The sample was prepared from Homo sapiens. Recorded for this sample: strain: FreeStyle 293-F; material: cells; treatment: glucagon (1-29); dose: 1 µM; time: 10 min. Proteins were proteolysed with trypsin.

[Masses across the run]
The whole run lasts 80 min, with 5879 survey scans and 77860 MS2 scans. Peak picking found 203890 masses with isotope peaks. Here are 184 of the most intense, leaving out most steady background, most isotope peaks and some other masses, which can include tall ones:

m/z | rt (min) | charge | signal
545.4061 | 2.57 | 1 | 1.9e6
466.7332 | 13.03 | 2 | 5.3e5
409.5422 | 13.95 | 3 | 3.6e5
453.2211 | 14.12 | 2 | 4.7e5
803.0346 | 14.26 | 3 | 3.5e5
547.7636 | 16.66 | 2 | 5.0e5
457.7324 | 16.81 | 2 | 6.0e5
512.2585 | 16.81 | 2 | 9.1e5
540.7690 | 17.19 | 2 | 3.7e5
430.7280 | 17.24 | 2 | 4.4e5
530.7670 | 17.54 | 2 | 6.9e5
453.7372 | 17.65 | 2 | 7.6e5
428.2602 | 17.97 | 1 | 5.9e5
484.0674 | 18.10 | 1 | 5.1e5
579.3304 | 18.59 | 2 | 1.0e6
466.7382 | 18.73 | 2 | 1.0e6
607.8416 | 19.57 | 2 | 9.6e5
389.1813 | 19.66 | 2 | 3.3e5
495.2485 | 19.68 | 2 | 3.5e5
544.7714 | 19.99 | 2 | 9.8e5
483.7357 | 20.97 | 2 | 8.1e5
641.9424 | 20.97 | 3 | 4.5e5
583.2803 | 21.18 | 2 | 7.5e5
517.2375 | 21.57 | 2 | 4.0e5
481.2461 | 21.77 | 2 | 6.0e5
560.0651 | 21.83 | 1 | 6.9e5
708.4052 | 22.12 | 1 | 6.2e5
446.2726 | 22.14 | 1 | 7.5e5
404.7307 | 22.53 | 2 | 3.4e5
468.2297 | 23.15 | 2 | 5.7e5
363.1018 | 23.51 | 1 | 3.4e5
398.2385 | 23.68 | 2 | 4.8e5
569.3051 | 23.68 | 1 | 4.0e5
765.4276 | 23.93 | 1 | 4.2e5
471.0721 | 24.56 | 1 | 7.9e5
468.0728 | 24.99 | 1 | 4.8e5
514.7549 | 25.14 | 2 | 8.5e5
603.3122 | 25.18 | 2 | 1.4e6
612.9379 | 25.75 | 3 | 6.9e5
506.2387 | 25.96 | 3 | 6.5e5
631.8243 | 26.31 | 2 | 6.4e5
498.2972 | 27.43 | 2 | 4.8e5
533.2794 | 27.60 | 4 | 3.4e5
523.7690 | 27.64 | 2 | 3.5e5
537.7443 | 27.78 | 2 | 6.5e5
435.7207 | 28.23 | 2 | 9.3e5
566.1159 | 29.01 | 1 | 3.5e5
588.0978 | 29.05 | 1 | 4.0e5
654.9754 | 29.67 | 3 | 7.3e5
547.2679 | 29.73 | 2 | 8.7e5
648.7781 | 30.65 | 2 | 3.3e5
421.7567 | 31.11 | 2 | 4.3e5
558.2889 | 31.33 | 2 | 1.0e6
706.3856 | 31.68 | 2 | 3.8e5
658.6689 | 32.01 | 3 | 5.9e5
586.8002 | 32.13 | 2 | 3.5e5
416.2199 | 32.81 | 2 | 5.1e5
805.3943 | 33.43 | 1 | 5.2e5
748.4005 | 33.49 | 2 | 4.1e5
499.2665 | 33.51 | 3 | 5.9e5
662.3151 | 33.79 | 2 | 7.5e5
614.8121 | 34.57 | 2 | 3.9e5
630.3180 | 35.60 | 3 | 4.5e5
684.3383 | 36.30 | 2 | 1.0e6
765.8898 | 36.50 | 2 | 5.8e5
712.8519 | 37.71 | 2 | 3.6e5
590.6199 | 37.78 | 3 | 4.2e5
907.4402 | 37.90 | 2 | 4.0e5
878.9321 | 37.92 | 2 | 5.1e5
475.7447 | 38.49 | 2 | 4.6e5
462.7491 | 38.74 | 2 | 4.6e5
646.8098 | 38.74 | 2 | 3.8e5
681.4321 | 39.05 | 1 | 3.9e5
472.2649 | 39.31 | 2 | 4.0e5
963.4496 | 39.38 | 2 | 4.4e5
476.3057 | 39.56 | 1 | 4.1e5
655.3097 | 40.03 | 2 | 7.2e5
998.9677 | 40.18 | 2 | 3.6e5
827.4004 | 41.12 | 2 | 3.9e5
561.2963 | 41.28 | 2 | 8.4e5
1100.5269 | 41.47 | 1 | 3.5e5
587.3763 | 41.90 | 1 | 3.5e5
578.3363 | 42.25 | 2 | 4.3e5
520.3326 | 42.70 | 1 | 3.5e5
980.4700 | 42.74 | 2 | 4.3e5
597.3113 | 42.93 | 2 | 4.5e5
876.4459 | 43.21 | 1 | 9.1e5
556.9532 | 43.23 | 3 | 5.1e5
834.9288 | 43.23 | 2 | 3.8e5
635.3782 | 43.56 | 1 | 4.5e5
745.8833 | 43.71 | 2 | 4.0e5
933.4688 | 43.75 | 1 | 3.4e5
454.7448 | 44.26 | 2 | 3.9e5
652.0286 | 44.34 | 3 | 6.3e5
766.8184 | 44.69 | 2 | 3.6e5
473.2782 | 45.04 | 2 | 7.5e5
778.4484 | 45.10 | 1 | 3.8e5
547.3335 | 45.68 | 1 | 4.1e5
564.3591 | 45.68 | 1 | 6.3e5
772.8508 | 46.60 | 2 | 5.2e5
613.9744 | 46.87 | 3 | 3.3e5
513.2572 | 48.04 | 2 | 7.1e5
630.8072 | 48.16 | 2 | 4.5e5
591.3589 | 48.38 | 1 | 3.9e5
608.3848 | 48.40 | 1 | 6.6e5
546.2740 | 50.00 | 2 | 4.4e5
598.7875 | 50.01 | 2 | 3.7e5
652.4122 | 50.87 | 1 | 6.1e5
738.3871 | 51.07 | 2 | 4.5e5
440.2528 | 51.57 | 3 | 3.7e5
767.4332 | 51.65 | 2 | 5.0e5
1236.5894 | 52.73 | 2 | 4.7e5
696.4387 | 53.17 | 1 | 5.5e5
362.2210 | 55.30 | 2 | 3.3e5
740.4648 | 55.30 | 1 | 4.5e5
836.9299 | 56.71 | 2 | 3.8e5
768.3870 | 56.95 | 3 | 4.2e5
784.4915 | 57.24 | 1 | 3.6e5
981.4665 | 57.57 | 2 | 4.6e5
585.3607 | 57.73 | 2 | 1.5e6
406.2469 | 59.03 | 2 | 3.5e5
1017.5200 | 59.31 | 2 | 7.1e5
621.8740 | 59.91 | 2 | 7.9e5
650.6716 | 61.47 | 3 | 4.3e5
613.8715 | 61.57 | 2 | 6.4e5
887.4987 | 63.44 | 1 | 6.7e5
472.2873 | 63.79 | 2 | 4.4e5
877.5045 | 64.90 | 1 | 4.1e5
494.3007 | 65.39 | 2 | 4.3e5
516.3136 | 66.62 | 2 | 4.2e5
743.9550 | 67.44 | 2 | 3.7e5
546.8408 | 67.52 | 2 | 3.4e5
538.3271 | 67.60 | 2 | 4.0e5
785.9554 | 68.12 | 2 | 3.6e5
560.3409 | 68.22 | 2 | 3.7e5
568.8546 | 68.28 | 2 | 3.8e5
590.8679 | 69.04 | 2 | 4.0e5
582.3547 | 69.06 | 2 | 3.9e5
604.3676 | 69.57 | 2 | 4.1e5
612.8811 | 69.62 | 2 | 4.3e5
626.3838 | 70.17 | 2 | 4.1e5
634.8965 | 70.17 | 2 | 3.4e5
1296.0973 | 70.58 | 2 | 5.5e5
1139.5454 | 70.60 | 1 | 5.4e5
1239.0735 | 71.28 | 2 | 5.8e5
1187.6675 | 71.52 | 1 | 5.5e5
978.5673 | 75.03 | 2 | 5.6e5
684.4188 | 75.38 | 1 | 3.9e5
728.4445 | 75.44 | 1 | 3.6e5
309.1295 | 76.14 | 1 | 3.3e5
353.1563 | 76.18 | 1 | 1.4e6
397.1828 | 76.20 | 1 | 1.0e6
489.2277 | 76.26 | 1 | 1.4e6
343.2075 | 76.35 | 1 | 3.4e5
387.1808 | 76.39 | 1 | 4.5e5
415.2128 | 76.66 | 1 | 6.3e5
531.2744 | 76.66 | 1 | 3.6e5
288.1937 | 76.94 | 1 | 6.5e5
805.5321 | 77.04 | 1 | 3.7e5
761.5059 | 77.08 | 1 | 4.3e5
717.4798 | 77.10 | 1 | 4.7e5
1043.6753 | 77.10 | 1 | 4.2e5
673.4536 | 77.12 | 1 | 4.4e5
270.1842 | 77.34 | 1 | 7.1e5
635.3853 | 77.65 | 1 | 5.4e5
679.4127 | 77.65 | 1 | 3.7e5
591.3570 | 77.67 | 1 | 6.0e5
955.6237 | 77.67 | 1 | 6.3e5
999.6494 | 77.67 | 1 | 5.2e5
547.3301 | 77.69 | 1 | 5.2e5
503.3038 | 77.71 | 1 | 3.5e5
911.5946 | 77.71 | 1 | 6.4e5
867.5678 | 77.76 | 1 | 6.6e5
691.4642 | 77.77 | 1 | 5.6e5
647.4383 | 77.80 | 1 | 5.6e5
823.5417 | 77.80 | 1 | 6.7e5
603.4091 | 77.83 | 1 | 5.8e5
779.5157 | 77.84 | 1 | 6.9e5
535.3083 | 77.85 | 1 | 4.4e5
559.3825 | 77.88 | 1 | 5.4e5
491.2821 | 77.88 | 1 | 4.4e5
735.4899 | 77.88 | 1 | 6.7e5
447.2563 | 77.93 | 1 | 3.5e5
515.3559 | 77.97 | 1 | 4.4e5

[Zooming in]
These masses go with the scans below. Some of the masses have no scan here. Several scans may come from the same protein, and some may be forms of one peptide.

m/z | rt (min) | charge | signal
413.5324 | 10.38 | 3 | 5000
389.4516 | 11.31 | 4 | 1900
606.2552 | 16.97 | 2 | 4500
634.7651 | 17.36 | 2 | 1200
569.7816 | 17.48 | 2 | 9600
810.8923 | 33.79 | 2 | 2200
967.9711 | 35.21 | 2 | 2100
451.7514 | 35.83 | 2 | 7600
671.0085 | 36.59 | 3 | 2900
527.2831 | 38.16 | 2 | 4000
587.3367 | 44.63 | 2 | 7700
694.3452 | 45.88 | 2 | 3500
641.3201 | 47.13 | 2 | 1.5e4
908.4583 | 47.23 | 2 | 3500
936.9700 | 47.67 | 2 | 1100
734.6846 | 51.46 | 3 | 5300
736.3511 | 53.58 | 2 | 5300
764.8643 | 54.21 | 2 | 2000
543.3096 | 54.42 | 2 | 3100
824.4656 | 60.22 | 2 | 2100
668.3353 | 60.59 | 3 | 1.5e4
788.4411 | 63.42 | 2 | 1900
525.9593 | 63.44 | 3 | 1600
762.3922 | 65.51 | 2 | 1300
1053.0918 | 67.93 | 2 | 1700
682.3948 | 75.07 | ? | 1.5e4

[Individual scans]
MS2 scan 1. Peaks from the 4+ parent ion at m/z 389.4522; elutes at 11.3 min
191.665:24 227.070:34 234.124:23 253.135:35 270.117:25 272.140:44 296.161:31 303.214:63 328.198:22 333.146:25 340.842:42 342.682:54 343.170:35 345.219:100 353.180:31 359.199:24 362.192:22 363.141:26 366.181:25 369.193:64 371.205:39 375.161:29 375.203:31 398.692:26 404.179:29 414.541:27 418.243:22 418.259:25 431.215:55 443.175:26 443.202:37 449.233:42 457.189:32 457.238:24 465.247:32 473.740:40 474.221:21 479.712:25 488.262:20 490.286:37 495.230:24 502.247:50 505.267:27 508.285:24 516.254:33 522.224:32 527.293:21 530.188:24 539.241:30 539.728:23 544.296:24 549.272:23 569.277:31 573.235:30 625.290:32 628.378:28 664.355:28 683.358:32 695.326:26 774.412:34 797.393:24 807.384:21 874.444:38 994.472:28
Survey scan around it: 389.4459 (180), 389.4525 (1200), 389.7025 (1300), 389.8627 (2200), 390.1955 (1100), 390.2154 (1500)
Identified fragments:
303.214 y(2)
418.243 y(3)
874.444 y(7)
431.215 b(3)
544.296 b(4)
398.692 b(6)++
569.277 b(9)++
371.205 y(6)-H2O++
994.472 y(8)-NH3
Peptide: [Carbamidomethyl]-HHVLHDQNVDKR (confidence 0.35) / HH[Carbamidomethyl]VLHDQNVDKR (confidence 0.05) / H[Carbamidomethyl]HVLHDQNVDKR (confidence 0.05) / other (confidence 0.55)
Localization is not certain.
Protein: 2-oxoglutarate dehydrogenase complex component E1 (OGDH, Q02218), if the peptide is right

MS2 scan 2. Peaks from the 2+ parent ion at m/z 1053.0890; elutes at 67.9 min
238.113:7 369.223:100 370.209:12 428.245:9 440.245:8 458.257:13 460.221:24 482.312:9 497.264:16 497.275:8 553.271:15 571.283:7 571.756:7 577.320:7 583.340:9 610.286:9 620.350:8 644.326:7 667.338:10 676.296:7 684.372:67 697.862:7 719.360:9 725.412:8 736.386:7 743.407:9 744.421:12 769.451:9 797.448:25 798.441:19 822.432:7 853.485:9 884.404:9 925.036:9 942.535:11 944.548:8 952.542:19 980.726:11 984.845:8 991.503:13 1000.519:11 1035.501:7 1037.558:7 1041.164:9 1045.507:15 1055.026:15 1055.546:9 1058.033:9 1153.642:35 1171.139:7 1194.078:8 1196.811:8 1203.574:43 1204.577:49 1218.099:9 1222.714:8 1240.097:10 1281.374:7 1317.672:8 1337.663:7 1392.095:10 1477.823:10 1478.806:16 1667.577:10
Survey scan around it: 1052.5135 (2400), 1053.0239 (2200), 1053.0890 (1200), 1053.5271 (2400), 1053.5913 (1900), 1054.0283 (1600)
Identified fragments:
369.223 y(3)
482.312 y(4)
942.535 y(8)
1153.642 y(10)
577.320 y(10)++
1477.823 y(13)
458.257 b(5)
952.542 b(10)
440.245 b(5)-H2O
497.275 b(6)-H2O
822.432 b(9)-NH3
Peptide: GLSISGLNPLPNPSYLLPPR (confidence 0.85) / other (confidence 0.15)
Protein: Alpha-internexin (INA, Q16352)

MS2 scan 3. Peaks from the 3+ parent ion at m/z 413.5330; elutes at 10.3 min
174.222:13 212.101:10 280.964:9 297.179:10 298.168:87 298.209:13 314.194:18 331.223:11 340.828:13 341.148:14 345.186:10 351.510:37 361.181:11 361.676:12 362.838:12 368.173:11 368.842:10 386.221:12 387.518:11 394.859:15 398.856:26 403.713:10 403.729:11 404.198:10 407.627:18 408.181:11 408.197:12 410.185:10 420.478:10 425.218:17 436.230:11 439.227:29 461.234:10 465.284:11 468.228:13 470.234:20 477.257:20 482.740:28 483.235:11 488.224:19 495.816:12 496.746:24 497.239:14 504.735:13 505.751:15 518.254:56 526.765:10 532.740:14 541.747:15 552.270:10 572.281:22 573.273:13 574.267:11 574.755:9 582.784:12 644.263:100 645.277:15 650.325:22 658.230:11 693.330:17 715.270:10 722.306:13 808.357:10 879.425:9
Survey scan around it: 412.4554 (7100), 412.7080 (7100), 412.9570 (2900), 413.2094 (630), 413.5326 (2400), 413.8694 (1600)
Identified fragments:
331.223 y(2)
298.168 y(4)++
526.765 y(8)++
351.510 y(8)+++
644.263 b(6)
532.740 b(9)++
314.194 y(2)-NH3
477.257 y(3)-NH3
693.330 y(5)-NH3
425.218 y(6)-NH3++
518.254 y(8)-NH3++
Peptide: GEADRDTYRR (confidence 0.60) / other (confidence 0.40)

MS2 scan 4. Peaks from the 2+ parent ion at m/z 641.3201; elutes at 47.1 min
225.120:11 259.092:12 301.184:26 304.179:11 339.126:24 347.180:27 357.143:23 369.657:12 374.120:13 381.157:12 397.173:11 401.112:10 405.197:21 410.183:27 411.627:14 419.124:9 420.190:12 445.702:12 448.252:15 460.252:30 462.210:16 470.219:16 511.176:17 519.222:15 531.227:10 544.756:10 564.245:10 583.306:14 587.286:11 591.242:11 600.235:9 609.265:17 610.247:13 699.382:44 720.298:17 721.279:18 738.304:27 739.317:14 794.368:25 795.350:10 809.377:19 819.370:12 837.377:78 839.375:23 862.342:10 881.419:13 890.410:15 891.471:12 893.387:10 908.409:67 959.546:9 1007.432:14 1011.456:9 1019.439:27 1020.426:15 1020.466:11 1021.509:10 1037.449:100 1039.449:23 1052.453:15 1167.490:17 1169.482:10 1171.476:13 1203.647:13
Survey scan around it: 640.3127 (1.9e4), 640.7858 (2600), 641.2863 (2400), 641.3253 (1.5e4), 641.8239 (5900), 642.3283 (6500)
Identified fragments:
609.265 b(5)
738.304 b(6)
369.657 b(6)++
837.377 b(7)
908.409 b(8)
1037.449 b(9)
519.222 b(9)++
347.180 b(3)-H2O
462.210 b(4)-H2O
591.242 b(5)-H2O
720.298 b(6)-H2O
721.279 b(6)-NH3
819.370 b(7)-H2O
410.183 b(7)-H2O++
890.410 b(8)-H2O
445.702 b(8)-H2O++
1019.439 b(9)-H2O
1020.426 b(9)-NH3
809.377 a(7)
259.092 int. EE
374.120 int. DEE
511.176 int. HDEE
Peptide: QVHDEEVAELL (confidence 0.98)
Protein: Alpha-internexin (INA, Q16352)

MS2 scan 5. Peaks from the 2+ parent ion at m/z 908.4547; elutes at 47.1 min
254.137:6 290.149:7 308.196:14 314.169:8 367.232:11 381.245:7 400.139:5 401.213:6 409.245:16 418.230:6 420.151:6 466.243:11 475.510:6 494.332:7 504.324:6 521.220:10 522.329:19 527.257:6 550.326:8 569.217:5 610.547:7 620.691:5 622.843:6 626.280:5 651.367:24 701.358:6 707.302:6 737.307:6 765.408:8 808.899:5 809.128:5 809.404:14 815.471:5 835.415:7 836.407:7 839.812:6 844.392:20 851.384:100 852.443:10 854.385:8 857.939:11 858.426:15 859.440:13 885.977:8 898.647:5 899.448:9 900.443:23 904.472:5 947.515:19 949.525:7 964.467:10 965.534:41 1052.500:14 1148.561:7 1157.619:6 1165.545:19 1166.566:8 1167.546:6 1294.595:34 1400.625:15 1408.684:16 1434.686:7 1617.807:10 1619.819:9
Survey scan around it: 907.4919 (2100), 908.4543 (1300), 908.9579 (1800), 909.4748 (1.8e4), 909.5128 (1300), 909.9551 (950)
Identified fragments:
466.243 y(3)
626.280 y(4)
851.384 y(6)
964.467 y(7)
1165.545 y(9)
1294.595 y(10)
1617.807 y(13)
809.404 y(13)++
857.939 y(14)++
409.245 b(4)
522.329 b(5)
651.367 b(6)
765.408 b(7)
852.443 b(8)
965.534 b(9)
737.307 y(5)-NH3
504.324 b(5)-H2O
835.415 b(8)-NH3
947.515 b(9)-H2O
494.332 a(5)
899.448 p-H2O++
308.196 int. PPL
550.326 int. PPLLE
Peptide: TPPLLENSLPQC[Carbamidomethyl]YQR (confidence 0.99)
Protein: Zinc transporter 7 (SLC30A7, Q8NEW0)

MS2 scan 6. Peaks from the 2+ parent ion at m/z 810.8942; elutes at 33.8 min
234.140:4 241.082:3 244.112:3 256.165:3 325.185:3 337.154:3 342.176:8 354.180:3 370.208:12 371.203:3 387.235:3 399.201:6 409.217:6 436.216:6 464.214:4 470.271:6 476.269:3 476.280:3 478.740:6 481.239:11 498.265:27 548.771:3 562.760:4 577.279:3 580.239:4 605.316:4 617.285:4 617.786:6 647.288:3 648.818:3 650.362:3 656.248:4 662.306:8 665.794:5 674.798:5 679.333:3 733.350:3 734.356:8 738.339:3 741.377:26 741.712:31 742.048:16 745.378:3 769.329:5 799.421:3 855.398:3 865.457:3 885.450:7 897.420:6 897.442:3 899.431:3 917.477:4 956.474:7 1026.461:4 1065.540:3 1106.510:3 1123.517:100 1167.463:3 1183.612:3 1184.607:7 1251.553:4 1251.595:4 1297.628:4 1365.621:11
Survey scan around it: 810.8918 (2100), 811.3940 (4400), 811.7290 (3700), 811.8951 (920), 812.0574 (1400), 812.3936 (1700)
Identified fragments:
476.269 y(4)
605.316 y(5)
734.356 y(6)
897.420 y(7)
1026.461 y(8)
1123.517 y(9)
1365.621 y(11)
256.165 b(3)
370.208 b(4)
498.265 b(5)
617.285 y(10)-H2O++
674.798 y(11)-NH3++
481.239 b(5)-NH3
470.271 a(5)
342.176 int. VNQ
Peptide: GVVNQPEYEEEISK (confidence 0.99)
Protein: 2-oxoglutarate dehydrogenase complex component E1 (OGDH, Q02218)

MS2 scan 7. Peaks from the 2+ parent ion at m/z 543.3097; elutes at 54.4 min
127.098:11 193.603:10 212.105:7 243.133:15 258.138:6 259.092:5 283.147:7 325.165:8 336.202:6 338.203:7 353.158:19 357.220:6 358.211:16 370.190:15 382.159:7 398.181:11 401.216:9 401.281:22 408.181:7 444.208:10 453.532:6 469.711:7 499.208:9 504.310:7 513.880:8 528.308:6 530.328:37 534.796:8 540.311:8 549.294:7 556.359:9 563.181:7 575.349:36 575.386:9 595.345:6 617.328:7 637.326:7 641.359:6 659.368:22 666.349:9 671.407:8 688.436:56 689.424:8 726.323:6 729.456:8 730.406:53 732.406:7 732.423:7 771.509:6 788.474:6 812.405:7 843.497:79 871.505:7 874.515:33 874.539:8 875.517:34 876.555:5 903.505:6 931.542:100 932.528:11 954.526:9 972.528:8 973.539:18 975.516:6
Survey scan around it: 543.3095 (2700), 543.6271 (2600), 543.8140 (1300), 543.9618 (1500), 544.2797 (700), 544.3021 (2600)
Identified fragments:
401.281 y(3)
530.328 y(4)
659.368 y(5)
730.406 y(6)
843.497 y(7)
972.528 y(8)
243.133 b(2)
641.359 y(5)-H2O
954.526 y(8)-H2O
338.203 b(3)-H2O
534.796 p-NH3++
Peptide: LELAEELLR (confidence 0.99)
Protein: T-complex protein 1 subunit theta (CCT8, P50990)

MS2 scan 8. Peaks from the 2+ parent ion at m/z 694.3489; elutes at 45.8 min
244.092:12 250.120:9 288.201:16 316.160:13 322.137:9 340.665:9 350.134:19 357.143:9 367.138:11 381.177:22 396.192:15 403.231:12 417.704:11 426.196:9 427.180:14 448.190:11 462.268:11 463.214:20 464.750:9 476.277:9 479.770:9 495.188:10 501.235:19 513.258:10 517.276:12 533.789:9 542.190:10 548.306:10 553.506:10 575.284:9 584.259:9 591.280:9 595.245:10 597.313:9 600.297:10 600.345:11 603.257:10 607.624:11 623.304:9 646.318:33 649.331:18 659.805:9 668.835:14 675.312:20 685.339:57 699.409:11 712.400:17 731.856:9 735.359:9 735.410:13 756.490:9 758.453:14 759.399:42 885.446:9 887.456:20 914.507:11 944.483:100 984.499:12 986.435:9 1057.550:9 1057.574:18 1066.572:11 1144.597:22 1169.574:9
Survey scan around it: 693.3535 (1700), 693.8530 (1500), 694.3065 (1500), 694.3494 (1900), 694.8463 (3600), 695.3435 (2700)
Identified fragments:
288.201 y(2)
403.231 y(3)
517.276 y(4)
646.318 y(5)
759.399 y(6)
887.456 y(7)
944.483 y(8)
1057.574 y(9)
1144.597 y(10)
244.092 b(2)
501.235 b(5)
426.196 b(4)-H2O
427.180 b(4)-NH3
685.339 p-H2O++
Peptide: QDSIGQLENDLR (confidence 0.99)
Protein: Alpha-internexin (INA, Q16352)

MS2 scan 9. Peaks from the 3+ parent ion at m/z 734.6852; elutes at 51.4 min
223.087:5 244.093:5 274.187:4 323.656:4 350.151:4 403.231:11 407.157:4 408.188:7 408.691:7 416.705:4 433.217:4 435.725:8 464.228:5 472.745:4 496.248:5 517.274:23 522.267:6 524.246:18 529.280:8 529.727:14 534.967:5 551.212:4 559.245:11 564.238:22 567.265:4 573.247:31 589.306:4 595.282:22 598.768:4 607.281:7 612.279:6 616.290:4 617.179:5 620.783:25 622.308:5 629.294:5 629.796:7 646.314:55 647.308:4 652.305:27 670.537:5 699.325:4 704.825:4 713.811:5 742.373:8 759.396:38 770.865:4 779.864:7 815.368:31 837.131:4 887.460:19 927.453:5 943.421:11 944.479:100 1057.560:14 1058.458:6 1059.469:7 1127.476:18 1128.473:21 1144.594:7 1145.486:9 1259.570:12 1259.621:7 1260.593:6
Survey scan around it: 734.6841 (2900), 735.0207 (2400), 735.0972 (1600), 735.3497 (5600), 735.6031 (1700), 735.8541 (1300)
Compared with scan 8, the neutral mass is about 814.35 Da heavier. Recurring here: that scan's y(3), y(4), y(5), y(6), y(7), y(8), y(9) and y(10). Shifted by that mass: that scan's b(2) to 1058.458 (b(10) here).
Identified fragments:
403.231 y(3)
517.274 y(4)
646.314 y(5)
323.656 y(5)++
759.396 y(6)
887.460 y(7)
944.479 y(8)
472.745 y(8)++
1057.560 y(9)
529.280 y(9)++
1144.594 y(10)
1259.621 y(11)
524.246 b(5)
595.282 b(6)
652.305 b(7)
815.368 b(8)
408.188 b(8)++
943.421 b(9)
1058.458 b(10)
529.727 b(10)++
1145.486 b(11)
573.247 b(11)++
629.796 b(12)++
629.294 y(5)-NH3
742.373 y(6)-NH3
435.725 y(7)-NH3++
927.453 y(8)-NH3
464.228 y(8)-NH3++
1127.476 b(11)-H2O
1128.473 b(11)-NH3
564.238 b(11)-H2O++
620.783 b(12)-H2O++
713.811 b(14)-NH3++
496.248 a(5)
244.093 int. QD
407.157 int. YQD
408.691 b(8)++ isotope
1059.469 b(10) isotope
Peptide: HSAEVAGYQDSIGQLENDLR (confidence 0.99)
Protein: Alpha-internexin (INA, Q16352)

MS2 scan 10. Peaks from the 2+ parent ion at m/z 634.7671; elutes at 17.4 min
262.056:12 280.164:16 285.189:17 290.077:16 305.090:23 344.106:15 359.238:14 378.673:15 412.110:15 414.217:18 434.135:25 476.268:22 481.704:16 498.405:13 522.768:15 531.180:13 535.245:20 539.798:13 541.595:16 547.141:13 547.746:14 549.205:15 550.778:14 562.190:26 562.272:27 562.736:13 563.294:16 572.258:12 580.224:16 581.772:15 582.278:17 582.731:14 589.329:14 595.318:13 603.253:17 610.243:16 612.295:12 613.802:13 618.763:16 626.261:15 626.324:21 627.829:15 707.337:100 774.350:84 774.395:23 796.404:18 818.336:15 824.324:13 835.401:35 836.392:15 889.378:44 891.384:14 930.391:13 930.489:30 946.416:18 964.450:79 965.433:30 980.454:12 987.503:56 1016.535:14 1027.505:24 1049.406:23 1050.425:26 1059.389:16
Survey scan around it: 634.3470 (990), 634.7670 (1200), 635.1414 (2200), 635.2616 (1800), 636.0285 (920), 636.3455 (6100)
Identified fragments:
476.268 y(4)
707.337 y(6)
835.401 y(7)
562.736 y(9)++
305.090 b(2)
434.135 b(3)
562.190 b(4)
946.416 y(8)-H2O
Peptide: [Carbamidomethyl]-SC[Carbamidomethyl]EQAC[Carbamidomethyl]ESLK (confidence 0.85) / other (confidence 0.15)
Protein: Probable helicase with zinc finger domain (HELZ, P42694)

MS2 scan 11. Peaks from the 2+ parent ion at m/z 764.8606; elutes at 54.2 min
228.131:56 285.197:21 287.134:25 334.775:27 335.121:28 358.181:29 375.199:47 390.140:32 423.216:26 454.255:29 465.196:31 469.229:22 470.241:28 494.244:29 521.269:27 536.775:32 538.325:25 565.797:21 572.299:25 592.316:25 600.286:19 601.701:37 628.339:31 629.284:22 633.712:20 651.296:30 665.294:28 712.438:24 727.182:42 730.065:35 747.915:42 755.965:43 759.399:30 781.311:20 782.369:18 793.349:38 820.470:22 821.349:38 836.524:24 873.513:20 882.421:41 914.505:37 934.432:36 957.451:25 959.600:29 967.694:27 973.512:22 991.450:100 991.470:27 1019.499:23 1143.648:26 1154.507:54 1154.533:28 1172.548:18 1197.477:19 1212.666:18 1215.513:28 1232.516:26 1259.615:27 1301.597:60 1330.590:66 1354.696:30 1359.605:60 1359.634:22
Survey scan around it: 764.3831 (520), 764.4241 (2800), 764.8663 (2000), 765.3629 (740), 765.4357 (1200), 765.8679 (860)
Identified fragments:
821.349 y(7)
934.432 y(8)
991.450 y(9)
1154.533 y(10)
1301.597 y(11)
651.296 y(11)++
228.131 b(2)
375.199 b(3)
1154.507 b(10)
Peptide: [Carbamidomethyl]-LGFYGLDESDLDK (confidence 0.70) / other (confidence 0.30)
Protein: 2-oxoglutarate dehydrogenase complex component E1 (OGDH, Q02218), if the peptide is right

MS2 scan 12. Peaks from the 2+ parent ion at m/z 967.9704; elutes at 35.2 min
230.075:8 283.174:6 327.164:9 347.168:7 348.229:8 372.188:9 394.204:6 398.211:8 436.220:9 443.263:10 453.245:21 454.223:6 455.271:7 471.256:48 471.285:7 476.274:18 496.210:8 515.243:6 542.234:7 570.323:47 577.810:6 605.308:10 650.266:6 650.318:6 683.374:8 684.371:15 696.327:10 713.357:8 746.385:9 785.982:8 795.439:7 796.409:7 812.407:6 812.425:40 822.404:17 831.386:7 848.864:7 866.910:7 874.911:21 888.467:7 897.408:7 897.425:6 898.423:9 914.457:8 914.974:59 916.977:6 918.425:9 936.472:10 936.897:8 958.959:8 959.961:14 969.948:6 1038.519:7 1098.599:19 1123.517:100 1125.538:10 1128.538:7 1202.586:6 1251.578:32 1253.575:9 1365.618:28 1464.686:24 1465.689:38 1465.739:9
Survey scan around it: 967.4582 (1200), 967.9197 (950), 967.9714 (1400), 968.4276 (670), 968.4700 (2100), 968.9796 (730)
Against scan 6, this peptide measures about 314.15 Da heavier. The peaks in common include scan 6's y(4), y(5), y(7), y(9) and y(11). Shifted by that mass: scan 6's b(3) to 570.323 (b(6) here), b(4) to 684.371 (b(7) here), b(5) to 812.425 (b(8) here).
Identified fragments:
476.274 y(4)
605.308 y(5)
897.425 y(7)
1123.517 y(9)
1251.578 y(10)
1365.618 y(11)
1464.686 y(12)
874.911 y(15)++
918.425 y(16)++
372.188 b(4)
471.256 b(5)
570.323 b(6)
684.371 b(7)
812.425 b(8)
1038.519 b(10)
453.245 b(5)-H2O
454.223 b(5)-NH3
443.263 a(5)
958.959 p-H2O++
1465.689 y(12) isotope
Peptide: VSQGVVNQPEYEEEISK (confidence 0.99)
Protein: 2-oxoglutarate dehydrogenase complex component E1 (OGDH, Q02218)

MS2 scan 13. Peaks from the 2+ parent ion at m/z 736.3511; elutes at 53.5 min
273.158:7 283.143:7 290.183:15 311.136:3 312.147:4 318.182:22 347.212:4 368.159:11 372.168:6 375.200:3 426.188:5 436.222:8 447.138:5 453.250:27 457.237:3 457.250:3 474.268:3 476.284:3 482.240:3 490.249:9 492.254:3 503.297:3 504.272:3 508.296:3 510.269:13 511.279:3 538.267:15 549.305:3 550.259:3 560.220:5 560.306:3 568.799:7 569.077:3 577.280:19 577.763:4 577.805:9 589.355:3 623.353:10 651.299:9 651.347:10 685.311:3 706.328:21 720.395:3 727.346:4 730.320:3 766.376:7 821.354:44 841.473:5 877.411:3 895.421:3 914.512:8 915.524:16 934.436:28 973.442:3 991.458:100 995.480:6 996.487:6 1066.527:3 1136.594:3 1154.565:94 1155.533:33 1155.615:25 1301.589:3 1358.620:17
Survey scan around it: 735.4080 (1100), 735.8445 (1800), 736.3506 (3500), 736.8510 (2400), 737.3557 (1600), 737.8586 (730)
Identified fragments:
490.249 y(4)
577.280 y(5)
706.328 y(6)
821.354 y(7)
934.436 y(8)
991.458 y(9)
577.763 y(10)++
1301.589 y(11)
651.299 y(11)++
1358.620 y(12)
318.182 b(3)
538.267 b(5)
651.347 b(6)
766.376 b(7)
895.421 b(8)
973.442 y(9)-H2O
877.411 b(8)-H2O
290.183 a(3)
510.269 a(5)
623.353 a(6)
727.346 p-H2O++
368.159 int. GFY
447.138 int. DESD
Peptide: LGFYGLDESDLDK (confidence 0.99)
Protein: 2-oxoglutarate dehydrogenase complex component E1 (OGDH, Q02218)

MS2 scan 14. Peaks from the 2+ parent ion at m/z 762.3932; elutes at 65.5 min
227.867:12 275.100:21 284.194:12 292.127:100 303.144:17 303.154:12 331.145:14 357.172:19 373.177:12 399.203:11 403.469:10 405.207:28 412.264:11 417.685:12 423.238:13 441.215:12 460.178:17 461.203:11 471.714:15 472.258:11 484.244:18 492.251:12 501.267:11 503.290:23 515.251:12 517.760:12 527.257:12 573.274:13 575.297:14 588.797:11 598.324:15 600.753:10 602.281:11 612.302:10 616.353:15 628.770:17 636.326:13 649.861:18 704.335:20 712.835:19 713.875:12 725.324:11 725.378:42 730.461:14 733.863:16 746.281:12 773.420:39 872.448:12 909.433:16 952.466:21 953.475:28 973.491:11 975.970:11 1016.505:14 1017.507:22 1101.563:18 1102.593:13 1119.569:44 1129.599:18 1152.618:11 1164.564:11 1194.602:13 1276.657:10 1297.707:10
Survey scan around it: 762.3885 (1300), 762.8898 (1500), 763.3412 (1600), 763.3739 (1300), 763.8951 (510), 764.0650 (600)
Identified fragments:
909.433 y(8)
1119.569 y(10)
292.127 b(2)
773.420 b(7)
1016.505 b(9)
1129.599 b(10)
1276.657 b(11)
1101.563 y(10)-H2O
275.100 b(2)-NH3
598.324 b(5)-NH3
484.244 int. PLSAD
612.302 int. PLSADQ
Peptide: YQIPLSADQLFTQ (confidence 0.99)
Protein: Probable helicase with zinc finger domain (HELZ, P42694)

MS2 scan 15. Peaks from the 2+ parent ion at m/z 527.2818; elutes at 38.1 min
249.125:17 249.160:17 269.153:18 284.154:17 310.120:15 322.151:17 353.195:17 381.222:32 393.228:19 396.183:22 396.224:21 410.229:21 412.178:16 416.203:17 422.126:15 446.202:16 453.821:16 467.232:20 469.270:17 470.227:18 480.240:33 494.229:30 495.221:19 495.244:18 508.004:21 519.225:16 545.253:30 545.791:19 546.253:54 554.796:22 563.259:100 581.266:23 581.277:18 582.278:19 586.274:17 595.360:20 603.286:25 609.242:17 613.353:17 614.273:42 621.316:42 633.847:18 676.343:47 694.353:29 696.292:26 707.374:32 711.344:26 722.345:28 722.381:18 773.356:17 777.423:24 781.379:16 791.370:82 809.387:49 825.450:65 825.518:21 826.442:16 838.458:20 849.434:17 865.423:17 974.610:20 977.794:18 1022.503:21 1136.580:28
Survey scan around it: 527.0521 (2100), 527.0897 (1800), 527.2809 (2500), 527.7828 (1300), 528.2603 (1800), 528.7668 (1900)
Identified fragments:
825.450 y(8)
722.345 b(7)
809.387 b(8)
603.286 b(6)-H2O
791.370 b(8)-H2O
396.183 b(8)-H2O++
694.353 a(7)
781.379 a(8)
Peptide: IDPHTGTSIL (confidence 0.70) / other (confidence 0.30)
Protein: Probable helicase with zinc finger domain (HELZ, P42694), if the peptide is right

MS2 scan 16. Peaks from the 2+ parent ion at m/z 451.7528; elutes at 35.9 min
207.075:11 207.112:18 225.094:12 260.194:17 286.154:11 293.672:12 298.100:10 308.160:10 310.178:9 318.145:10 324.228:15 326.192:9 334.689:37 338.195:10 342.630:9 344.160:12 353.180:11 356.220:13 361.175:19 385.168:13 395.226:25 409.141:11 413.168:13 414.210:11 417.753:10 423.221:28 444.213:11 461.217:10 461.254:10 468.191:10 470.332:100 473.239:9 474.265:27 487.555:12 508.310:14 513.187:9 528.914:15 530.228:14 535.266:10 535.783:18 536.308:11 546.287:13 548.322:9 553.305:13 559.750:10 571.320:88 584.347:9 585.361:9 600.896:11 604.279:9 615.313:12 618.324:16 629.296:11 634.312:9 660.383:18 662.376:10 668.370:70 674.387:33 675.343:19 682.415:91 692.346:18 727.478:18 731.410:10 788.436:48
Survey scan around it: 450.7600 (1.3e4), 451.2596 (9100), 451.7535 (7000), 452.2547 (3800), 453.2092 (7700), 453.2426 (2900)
Identified fragments:
260.194 y(2)
470.332 y(4)
585.361 y(5)
682.415 y(6)
318.145 b(2)
530.228 b(4)
324.228 int. PLI
536.308 int. PDPLI
Peptide: [Carbamidomethyl]-YPDPLIK (confidence 0.85) / other (confidence 0.15)
Protein: Small ribosomal subunit protein eS4, X isoform (RPS4X, P62701) (or a close relative)

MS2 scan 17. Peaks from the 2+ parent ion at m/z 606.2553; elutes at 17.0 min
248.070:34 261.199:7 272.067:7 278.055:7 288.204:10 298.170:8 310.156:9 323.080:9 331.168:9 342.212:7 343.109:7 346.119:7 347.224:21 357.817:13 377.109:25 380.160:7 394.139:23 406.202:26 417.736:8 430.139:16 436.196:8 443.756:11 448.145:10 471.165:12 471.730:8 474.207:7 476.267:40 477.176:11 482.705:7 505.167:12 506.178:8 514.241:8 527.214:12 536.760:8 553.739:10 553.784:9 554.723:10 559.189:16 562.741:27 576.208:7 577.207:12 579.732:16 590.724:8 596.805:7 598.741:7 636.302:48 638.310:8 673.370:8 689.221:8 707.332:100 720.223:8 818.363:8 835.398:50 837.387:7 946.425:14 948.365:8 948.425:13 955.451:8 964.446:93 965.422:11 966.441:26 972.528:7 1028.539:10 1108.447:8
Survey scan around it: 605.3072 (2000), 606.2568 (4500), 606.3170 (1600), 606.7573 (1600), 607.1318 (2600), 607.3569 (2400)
Relative to scan 10, this peptide measures about 57.02 Da lighter. Recurring here: scan 10's y(4), y(6), y(7) and y(9)++. Shifted by that mass: scan 10's b(2) to 248.070, b(3) to 377.109, b(4) to 505.167.
Identified fragments:
347.224 y(3)
476.267 y(4)
636.302 y(5)
707.332 y(6)
835.398 y(7)
964.446 y(8)
562.741 y(9)++
248.070 b(2)
377.109 b(3)
505.167 b(4)
576.208 b(5)
818.363 y(7)-NH3
946.425 y(8)-H2O
474.207 y(8)-NH3++
553.739 y(9)-H2O++
559.189 b(5)-NH3
477.176 a(4)
Peptide: SC[Carbamidomethyl]EQAC[Carbamidomethyl]ESLK (confidence 0.99)
Protein: Probable helicase with zinc finger domain (HELZ, P42694)

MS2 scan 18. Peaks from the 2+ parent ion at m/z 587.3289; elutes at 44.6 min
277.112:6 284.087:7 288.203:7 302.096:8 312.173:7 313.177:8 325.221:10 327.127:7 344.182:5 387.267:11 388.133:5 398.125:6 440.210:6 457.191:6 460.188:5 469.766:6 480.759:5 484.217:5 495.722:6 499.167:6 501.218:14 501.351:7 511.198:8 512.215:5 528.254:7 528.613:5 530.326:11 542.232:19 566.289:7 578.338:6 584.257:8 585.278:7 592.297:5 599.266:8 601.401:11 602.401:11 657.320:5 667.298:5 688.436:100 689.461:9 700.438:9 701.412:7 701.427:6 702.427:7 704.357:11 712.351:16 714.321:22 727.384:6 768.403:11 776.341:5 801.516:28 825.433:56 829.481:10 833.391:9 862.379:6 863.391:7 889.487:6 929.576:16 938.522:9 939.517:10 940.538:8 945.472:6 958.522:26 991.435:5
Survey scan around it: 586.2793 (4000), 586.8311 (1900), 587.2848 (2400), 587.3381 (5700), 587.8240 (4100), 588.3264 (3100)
Identified fragments:
288.203 y(2)
387.267 y(3)
601.401 y(5)
688.436 y(6)
801.516 y(7)
929.576 y(9)
302.096 b(3)
284.087 b(3)-H2O
Peptide: EDGAISTIVLR (confidence 0.99)
Protein: T-complex protein 1 subunit theta (CCT8, P50990)

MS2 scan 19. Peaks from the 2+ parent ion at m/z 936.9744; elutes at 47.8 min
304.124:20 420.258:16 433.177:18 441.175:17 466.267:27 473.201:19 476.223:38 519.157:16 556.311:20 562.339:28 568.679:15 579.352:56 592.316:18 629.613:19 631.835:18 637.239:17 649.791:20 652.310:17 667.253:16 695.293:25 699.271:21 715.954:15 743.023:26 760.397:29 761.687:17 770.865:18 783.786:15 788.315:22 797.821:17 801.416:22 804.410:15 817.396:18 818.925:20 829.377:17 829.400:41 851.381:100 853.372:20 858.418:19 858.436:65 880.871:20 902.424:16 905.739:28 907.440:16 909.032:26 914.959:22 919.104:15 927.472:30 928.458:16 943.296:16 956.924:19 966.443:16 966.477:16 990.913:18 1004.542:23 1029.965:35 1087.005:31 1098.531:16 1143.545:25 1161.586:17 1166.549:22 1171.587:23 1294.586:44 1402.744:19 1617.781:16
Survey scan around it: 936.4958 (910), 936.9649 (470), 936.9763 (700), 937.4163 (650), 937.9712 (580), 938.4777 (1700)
Identified fragments:
851.381 y(6)
1294.586 y(10)
466.267 b(4)
579.352 b(5)
1004.542 b(9)-H2O
928.458 p-NH3++
Peptide: [Carbamidomethyl]-TPPLLENSLPQC[Carbamidomethyl]YQR (confidence 0.40) / other (confidence 0.60)
Protein: Zinc transporter 7 (SLC30A7, Q8NEW0), if the peptide is right

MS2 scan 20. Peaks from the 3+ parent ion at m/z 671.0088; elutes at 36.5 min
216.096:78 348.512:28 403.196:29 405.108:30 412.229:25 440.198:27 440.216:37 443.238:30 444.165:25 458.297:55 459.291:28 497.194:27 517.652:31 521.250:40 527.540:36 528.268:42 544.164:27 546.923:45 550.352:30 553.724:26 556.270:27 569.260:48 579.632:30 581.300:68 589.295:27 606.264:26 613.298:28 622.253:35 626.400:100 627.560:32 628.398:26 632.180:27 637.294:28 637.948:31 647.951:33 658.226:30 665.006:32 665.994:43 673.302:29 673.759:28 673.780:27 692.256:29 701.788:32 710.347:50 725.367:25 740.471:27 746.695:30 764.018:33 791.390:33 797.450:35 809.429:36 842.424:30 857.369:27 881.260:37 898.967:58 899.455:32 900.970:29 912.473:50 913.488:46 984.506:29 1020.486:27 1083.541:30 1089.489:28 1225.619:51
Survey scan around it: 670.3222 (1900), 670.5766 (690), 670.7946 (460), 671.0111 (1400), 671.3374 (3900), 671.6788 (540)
Identified fragments:
458.297 y(4)
797.450 y(7)
912.473 y(8)
1225.619 y(11)
613.298 y(11)++
791.390 y(14)++
216.096 b(2)
673.302 b(6)
725.367 y(13)-H2O++
665.006 p-H2O+++
Peptide: SQLTNEINQADTTHPLTK (confidence 0.90)
Protein: Exportin-7 (XPO7, Q9UIA9)

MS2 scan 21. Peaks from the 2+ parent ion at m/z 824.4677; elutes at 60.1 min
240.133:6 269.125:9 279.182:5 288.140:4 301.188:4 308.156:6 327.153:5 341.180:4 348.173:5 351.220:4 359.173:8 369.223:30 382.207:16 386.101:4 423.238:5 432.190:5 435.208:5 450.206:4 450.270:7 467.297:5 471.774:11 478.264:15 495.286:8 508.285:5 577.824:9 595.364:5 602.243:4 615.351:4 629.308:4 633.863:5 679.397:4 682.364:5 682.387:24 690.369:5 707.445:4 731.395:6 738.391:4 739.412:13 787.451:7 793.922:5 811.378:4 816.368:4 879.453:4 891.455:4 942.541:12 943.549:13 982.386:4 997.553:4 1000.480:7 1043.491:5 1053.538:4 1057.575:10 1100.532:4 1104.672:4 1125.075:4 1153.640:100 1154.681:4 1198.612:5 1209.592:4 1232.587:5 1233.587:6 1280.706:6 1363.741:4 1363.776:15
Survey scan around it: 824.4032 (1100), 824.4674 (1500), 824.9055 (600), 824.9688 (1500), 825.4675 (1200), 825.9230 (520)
Compared with scan 2, this peptide measures about 457.24 Da lighter. The peaks in common include that scan's y(3), y(8) and y(10).
Identified fragments:
369.223 y(3)
942.541 y(8)
471.774 y(8)++
1153.640 y(10)
633.863 y(11)++
1363.776 y(12)
682.387 y(12)++
739.412 y(13)++
382.207 b(4)
495.286 b(5)
1053.538 b(10)
787.451 y(14)-NH3++
478.264 b(5)-NH3
467.297 a(5)
943.549 y(8) isotope
Peptide: GLNPLPNPSYLLPPR (confidence 0.99)
Protein: Alpha-internexin (INA, Q16352)

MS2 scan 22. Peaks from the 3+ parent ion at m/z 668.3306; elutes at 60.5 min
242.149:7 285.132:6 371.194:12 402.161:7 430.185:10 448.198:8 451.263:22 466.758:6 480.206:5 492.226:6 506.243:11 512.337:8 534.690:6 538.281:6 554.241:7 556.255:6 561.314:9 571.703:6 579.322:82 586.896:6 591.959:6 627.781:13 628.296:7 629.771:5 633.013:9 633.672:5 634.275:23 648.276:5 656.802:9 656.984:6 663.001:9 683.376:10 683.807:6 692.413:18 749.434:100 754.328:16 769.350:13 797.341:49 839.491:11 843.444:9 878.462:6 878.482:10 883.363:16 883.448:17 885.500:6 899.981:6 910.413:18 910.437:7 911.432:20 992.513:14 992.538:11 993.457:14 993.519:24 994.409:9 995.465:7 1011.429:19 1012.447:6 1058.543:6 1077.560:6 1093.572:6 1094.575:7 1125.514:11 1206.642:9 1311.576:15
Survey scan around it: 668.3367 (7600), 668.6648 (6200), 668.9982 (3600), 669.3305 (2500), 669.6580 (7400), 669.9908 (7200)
Identified fragments:
451.263 y(3)
579.322 y(4)
692.413 y(5)
749.434 y(6)
878.482 y(7)
992.513 y(8)
1093.572 y(9)
1206.642 y(10)
285.132 b(2)
448.198 b(3)
634.275 b(4)
797.341 b(5)
910.413 b(6)
506.243 b(7)++
1125.514 b(8)
627.781 b(9)++
1311.576 b(10)
561.314 y(4)-H2O
538.281 y(9)-H2O++
430.185 b(3)-H2O
993.457 b(7)-H2O
769.350 a(5)
242.149 int. IQ
402.161 int. TNEG
1094.575 y(9) isotope
Peptide: HFYWYLTNEGIQYLR (confidence 0.99)
Protein: Small ribosomal subunit protein eS10 (RPS10, P46783)

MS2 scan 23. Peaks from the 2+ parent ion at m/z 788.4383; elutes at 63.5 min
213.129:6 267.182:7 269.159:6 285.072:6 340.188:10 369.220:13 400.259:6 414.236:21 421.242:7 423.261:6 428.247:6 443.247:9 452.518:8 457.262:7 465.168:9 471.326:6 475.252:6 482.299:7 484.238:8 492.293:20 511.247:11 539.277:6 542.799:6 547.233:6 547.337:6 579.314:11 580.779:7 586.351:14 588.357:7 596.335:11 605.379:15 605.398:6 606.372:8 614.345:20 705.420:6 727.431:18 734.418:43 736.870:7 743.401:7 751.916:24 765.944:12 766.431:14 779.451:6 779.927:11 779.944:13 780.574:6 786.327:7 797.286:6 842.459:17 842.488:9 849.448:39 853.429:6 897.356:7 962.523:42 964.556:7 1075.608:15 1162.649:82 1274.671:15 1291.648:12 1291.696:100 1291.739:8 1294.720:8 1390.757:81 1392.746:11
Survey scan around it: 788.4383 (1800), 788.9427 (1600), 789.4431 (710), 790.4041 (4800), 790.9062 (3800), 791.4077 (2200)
Identified fragments:
492.293 y(4)
605.379 y(5)
734.418 y(6)
849.448 y(7)
962.523 y(8)
1075.608 y(9)
1162.649 y(10)
1291.696 y(11)
1390.757 y(12)
414.236 b(3)
614.345 b(5)
727.431 b(6)
842.459 b(7)
542.799 b(9)++
588.357 y(5)-NH3
1274.671 y(11)-NH3
267.182 b(2)-H2O
484.238 b(4)-NH3
596.335 b(5)-H2O
779.927 p-NH3++
443.247 int. ESLL
Peptide: [Carbamidomethyl]-KVESLLDELAFVR (confidence 0.90)
Protein: Alpha-internexin (INA, Q16352)

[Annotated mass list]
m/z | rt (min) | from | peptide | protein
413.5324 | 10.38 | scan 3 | GEADRDTYRR (uncertain) | -
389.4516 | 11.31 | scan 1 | [Carbamidomethyl]-HHVLHDQNVDKR (only a guess) | OGDH, if the peptide is right
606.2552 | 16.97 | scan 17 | SC[Carbamidomethyl]EQAC[Carbamidomethyl]ESLK | HELZ
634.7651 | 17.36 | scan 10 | [Carbamidomethyl]-SC[Carbamidomethyl]EQAC[Carbamidomethyl]ESLK | HELZ
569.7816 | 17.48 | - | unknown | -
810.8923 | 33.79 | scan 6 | GVVNQPEYEEEISK | OGDH
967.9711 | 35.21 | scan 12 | VSQGVVNQPEYEEEISK | OGDH
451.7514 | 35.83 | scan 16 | [Carbamidomethyl]-YPDPLIK | RPS4X (or a close relative)
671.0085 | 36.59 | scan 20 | SQLTNEINQADTTHPLTK | XPO7
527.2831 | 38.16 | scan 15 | IDPHTGTSIL (uncertain) | HELZ, if the peptide is right
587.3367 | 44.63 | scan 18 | EDGAISTIVLR | CCT8
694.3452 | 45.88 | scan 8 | QDSIGQLENDLR | INA
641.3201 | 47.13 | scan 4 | QVHDEEVAELL | INA
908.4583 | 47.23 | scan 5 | TPPLLENSLPQC[Carbamidomethyl]YQR | SLC30A7
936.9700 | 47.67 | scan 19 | [Carbamidomethyl]-TPPLLENSLPQC[Carbamidomethyl]YQR (only a guess) | SLC30A7, if the peptide is right
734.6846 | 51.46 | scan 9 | HSAEVAGYQDSIGQLENDLR | INA
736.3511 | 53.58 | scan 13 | LGFYGLDESDLDK | OGDH
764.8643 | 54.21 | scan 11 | [Carbamidomethyl]-LGFYGLDESDLDK (uncertain) | OGDH, if the peptide is right
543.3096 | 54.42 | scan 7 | LELAEELLR | CCT8
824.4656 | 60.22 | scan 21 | GLNPLPNPSYLLPPR | INA
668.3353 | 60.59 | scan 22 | HFYWYLTNEGIQYLR | RPS10
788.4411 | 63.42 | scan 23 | [Carbamidomethyl]-KVESLLDELAFVR | INA
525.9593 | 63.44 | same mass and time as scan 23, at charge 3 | [Carbamidomethyl]-KVESLLDELAFVR | INA
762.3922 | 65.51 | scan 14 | YQIPLSADQLFTQ | HELZ
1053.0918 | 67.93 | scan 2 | GLSISGLNPLPNPSYLLPPR | INA
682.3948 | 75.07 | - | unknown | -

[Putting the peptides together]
- Scans 2, 4, 8, 9, 21 and 23: 6 peptides of Alpha-internexin (INA, Q16352). These scans cover residues 216-239, 347-366 and 411-430 of its 499 residues.
- Scans 6, 12 and 13: 3 peptides of 2-oxoglutarate dehydrogenase complex component E1 (OGDH, Q02218). These scans cover residues 172-184 and 545-561 of its 1023 residues. Scans 1 and 11 may belong here too.
- Scans 7 and 18: 2 peptides of T-complex protein 1 subunit theta (CCT8, P50990). These scans cover residues 112-120 and 368-378 of its 548 residues.
- Scans 10, 14 and 17: 2 peptides of Probable helicase with zinc finger domain (HELZ, P42694). These scans cover residues 9-18 and 432-444 of its 1942 residues. Scan 15 may belong here too.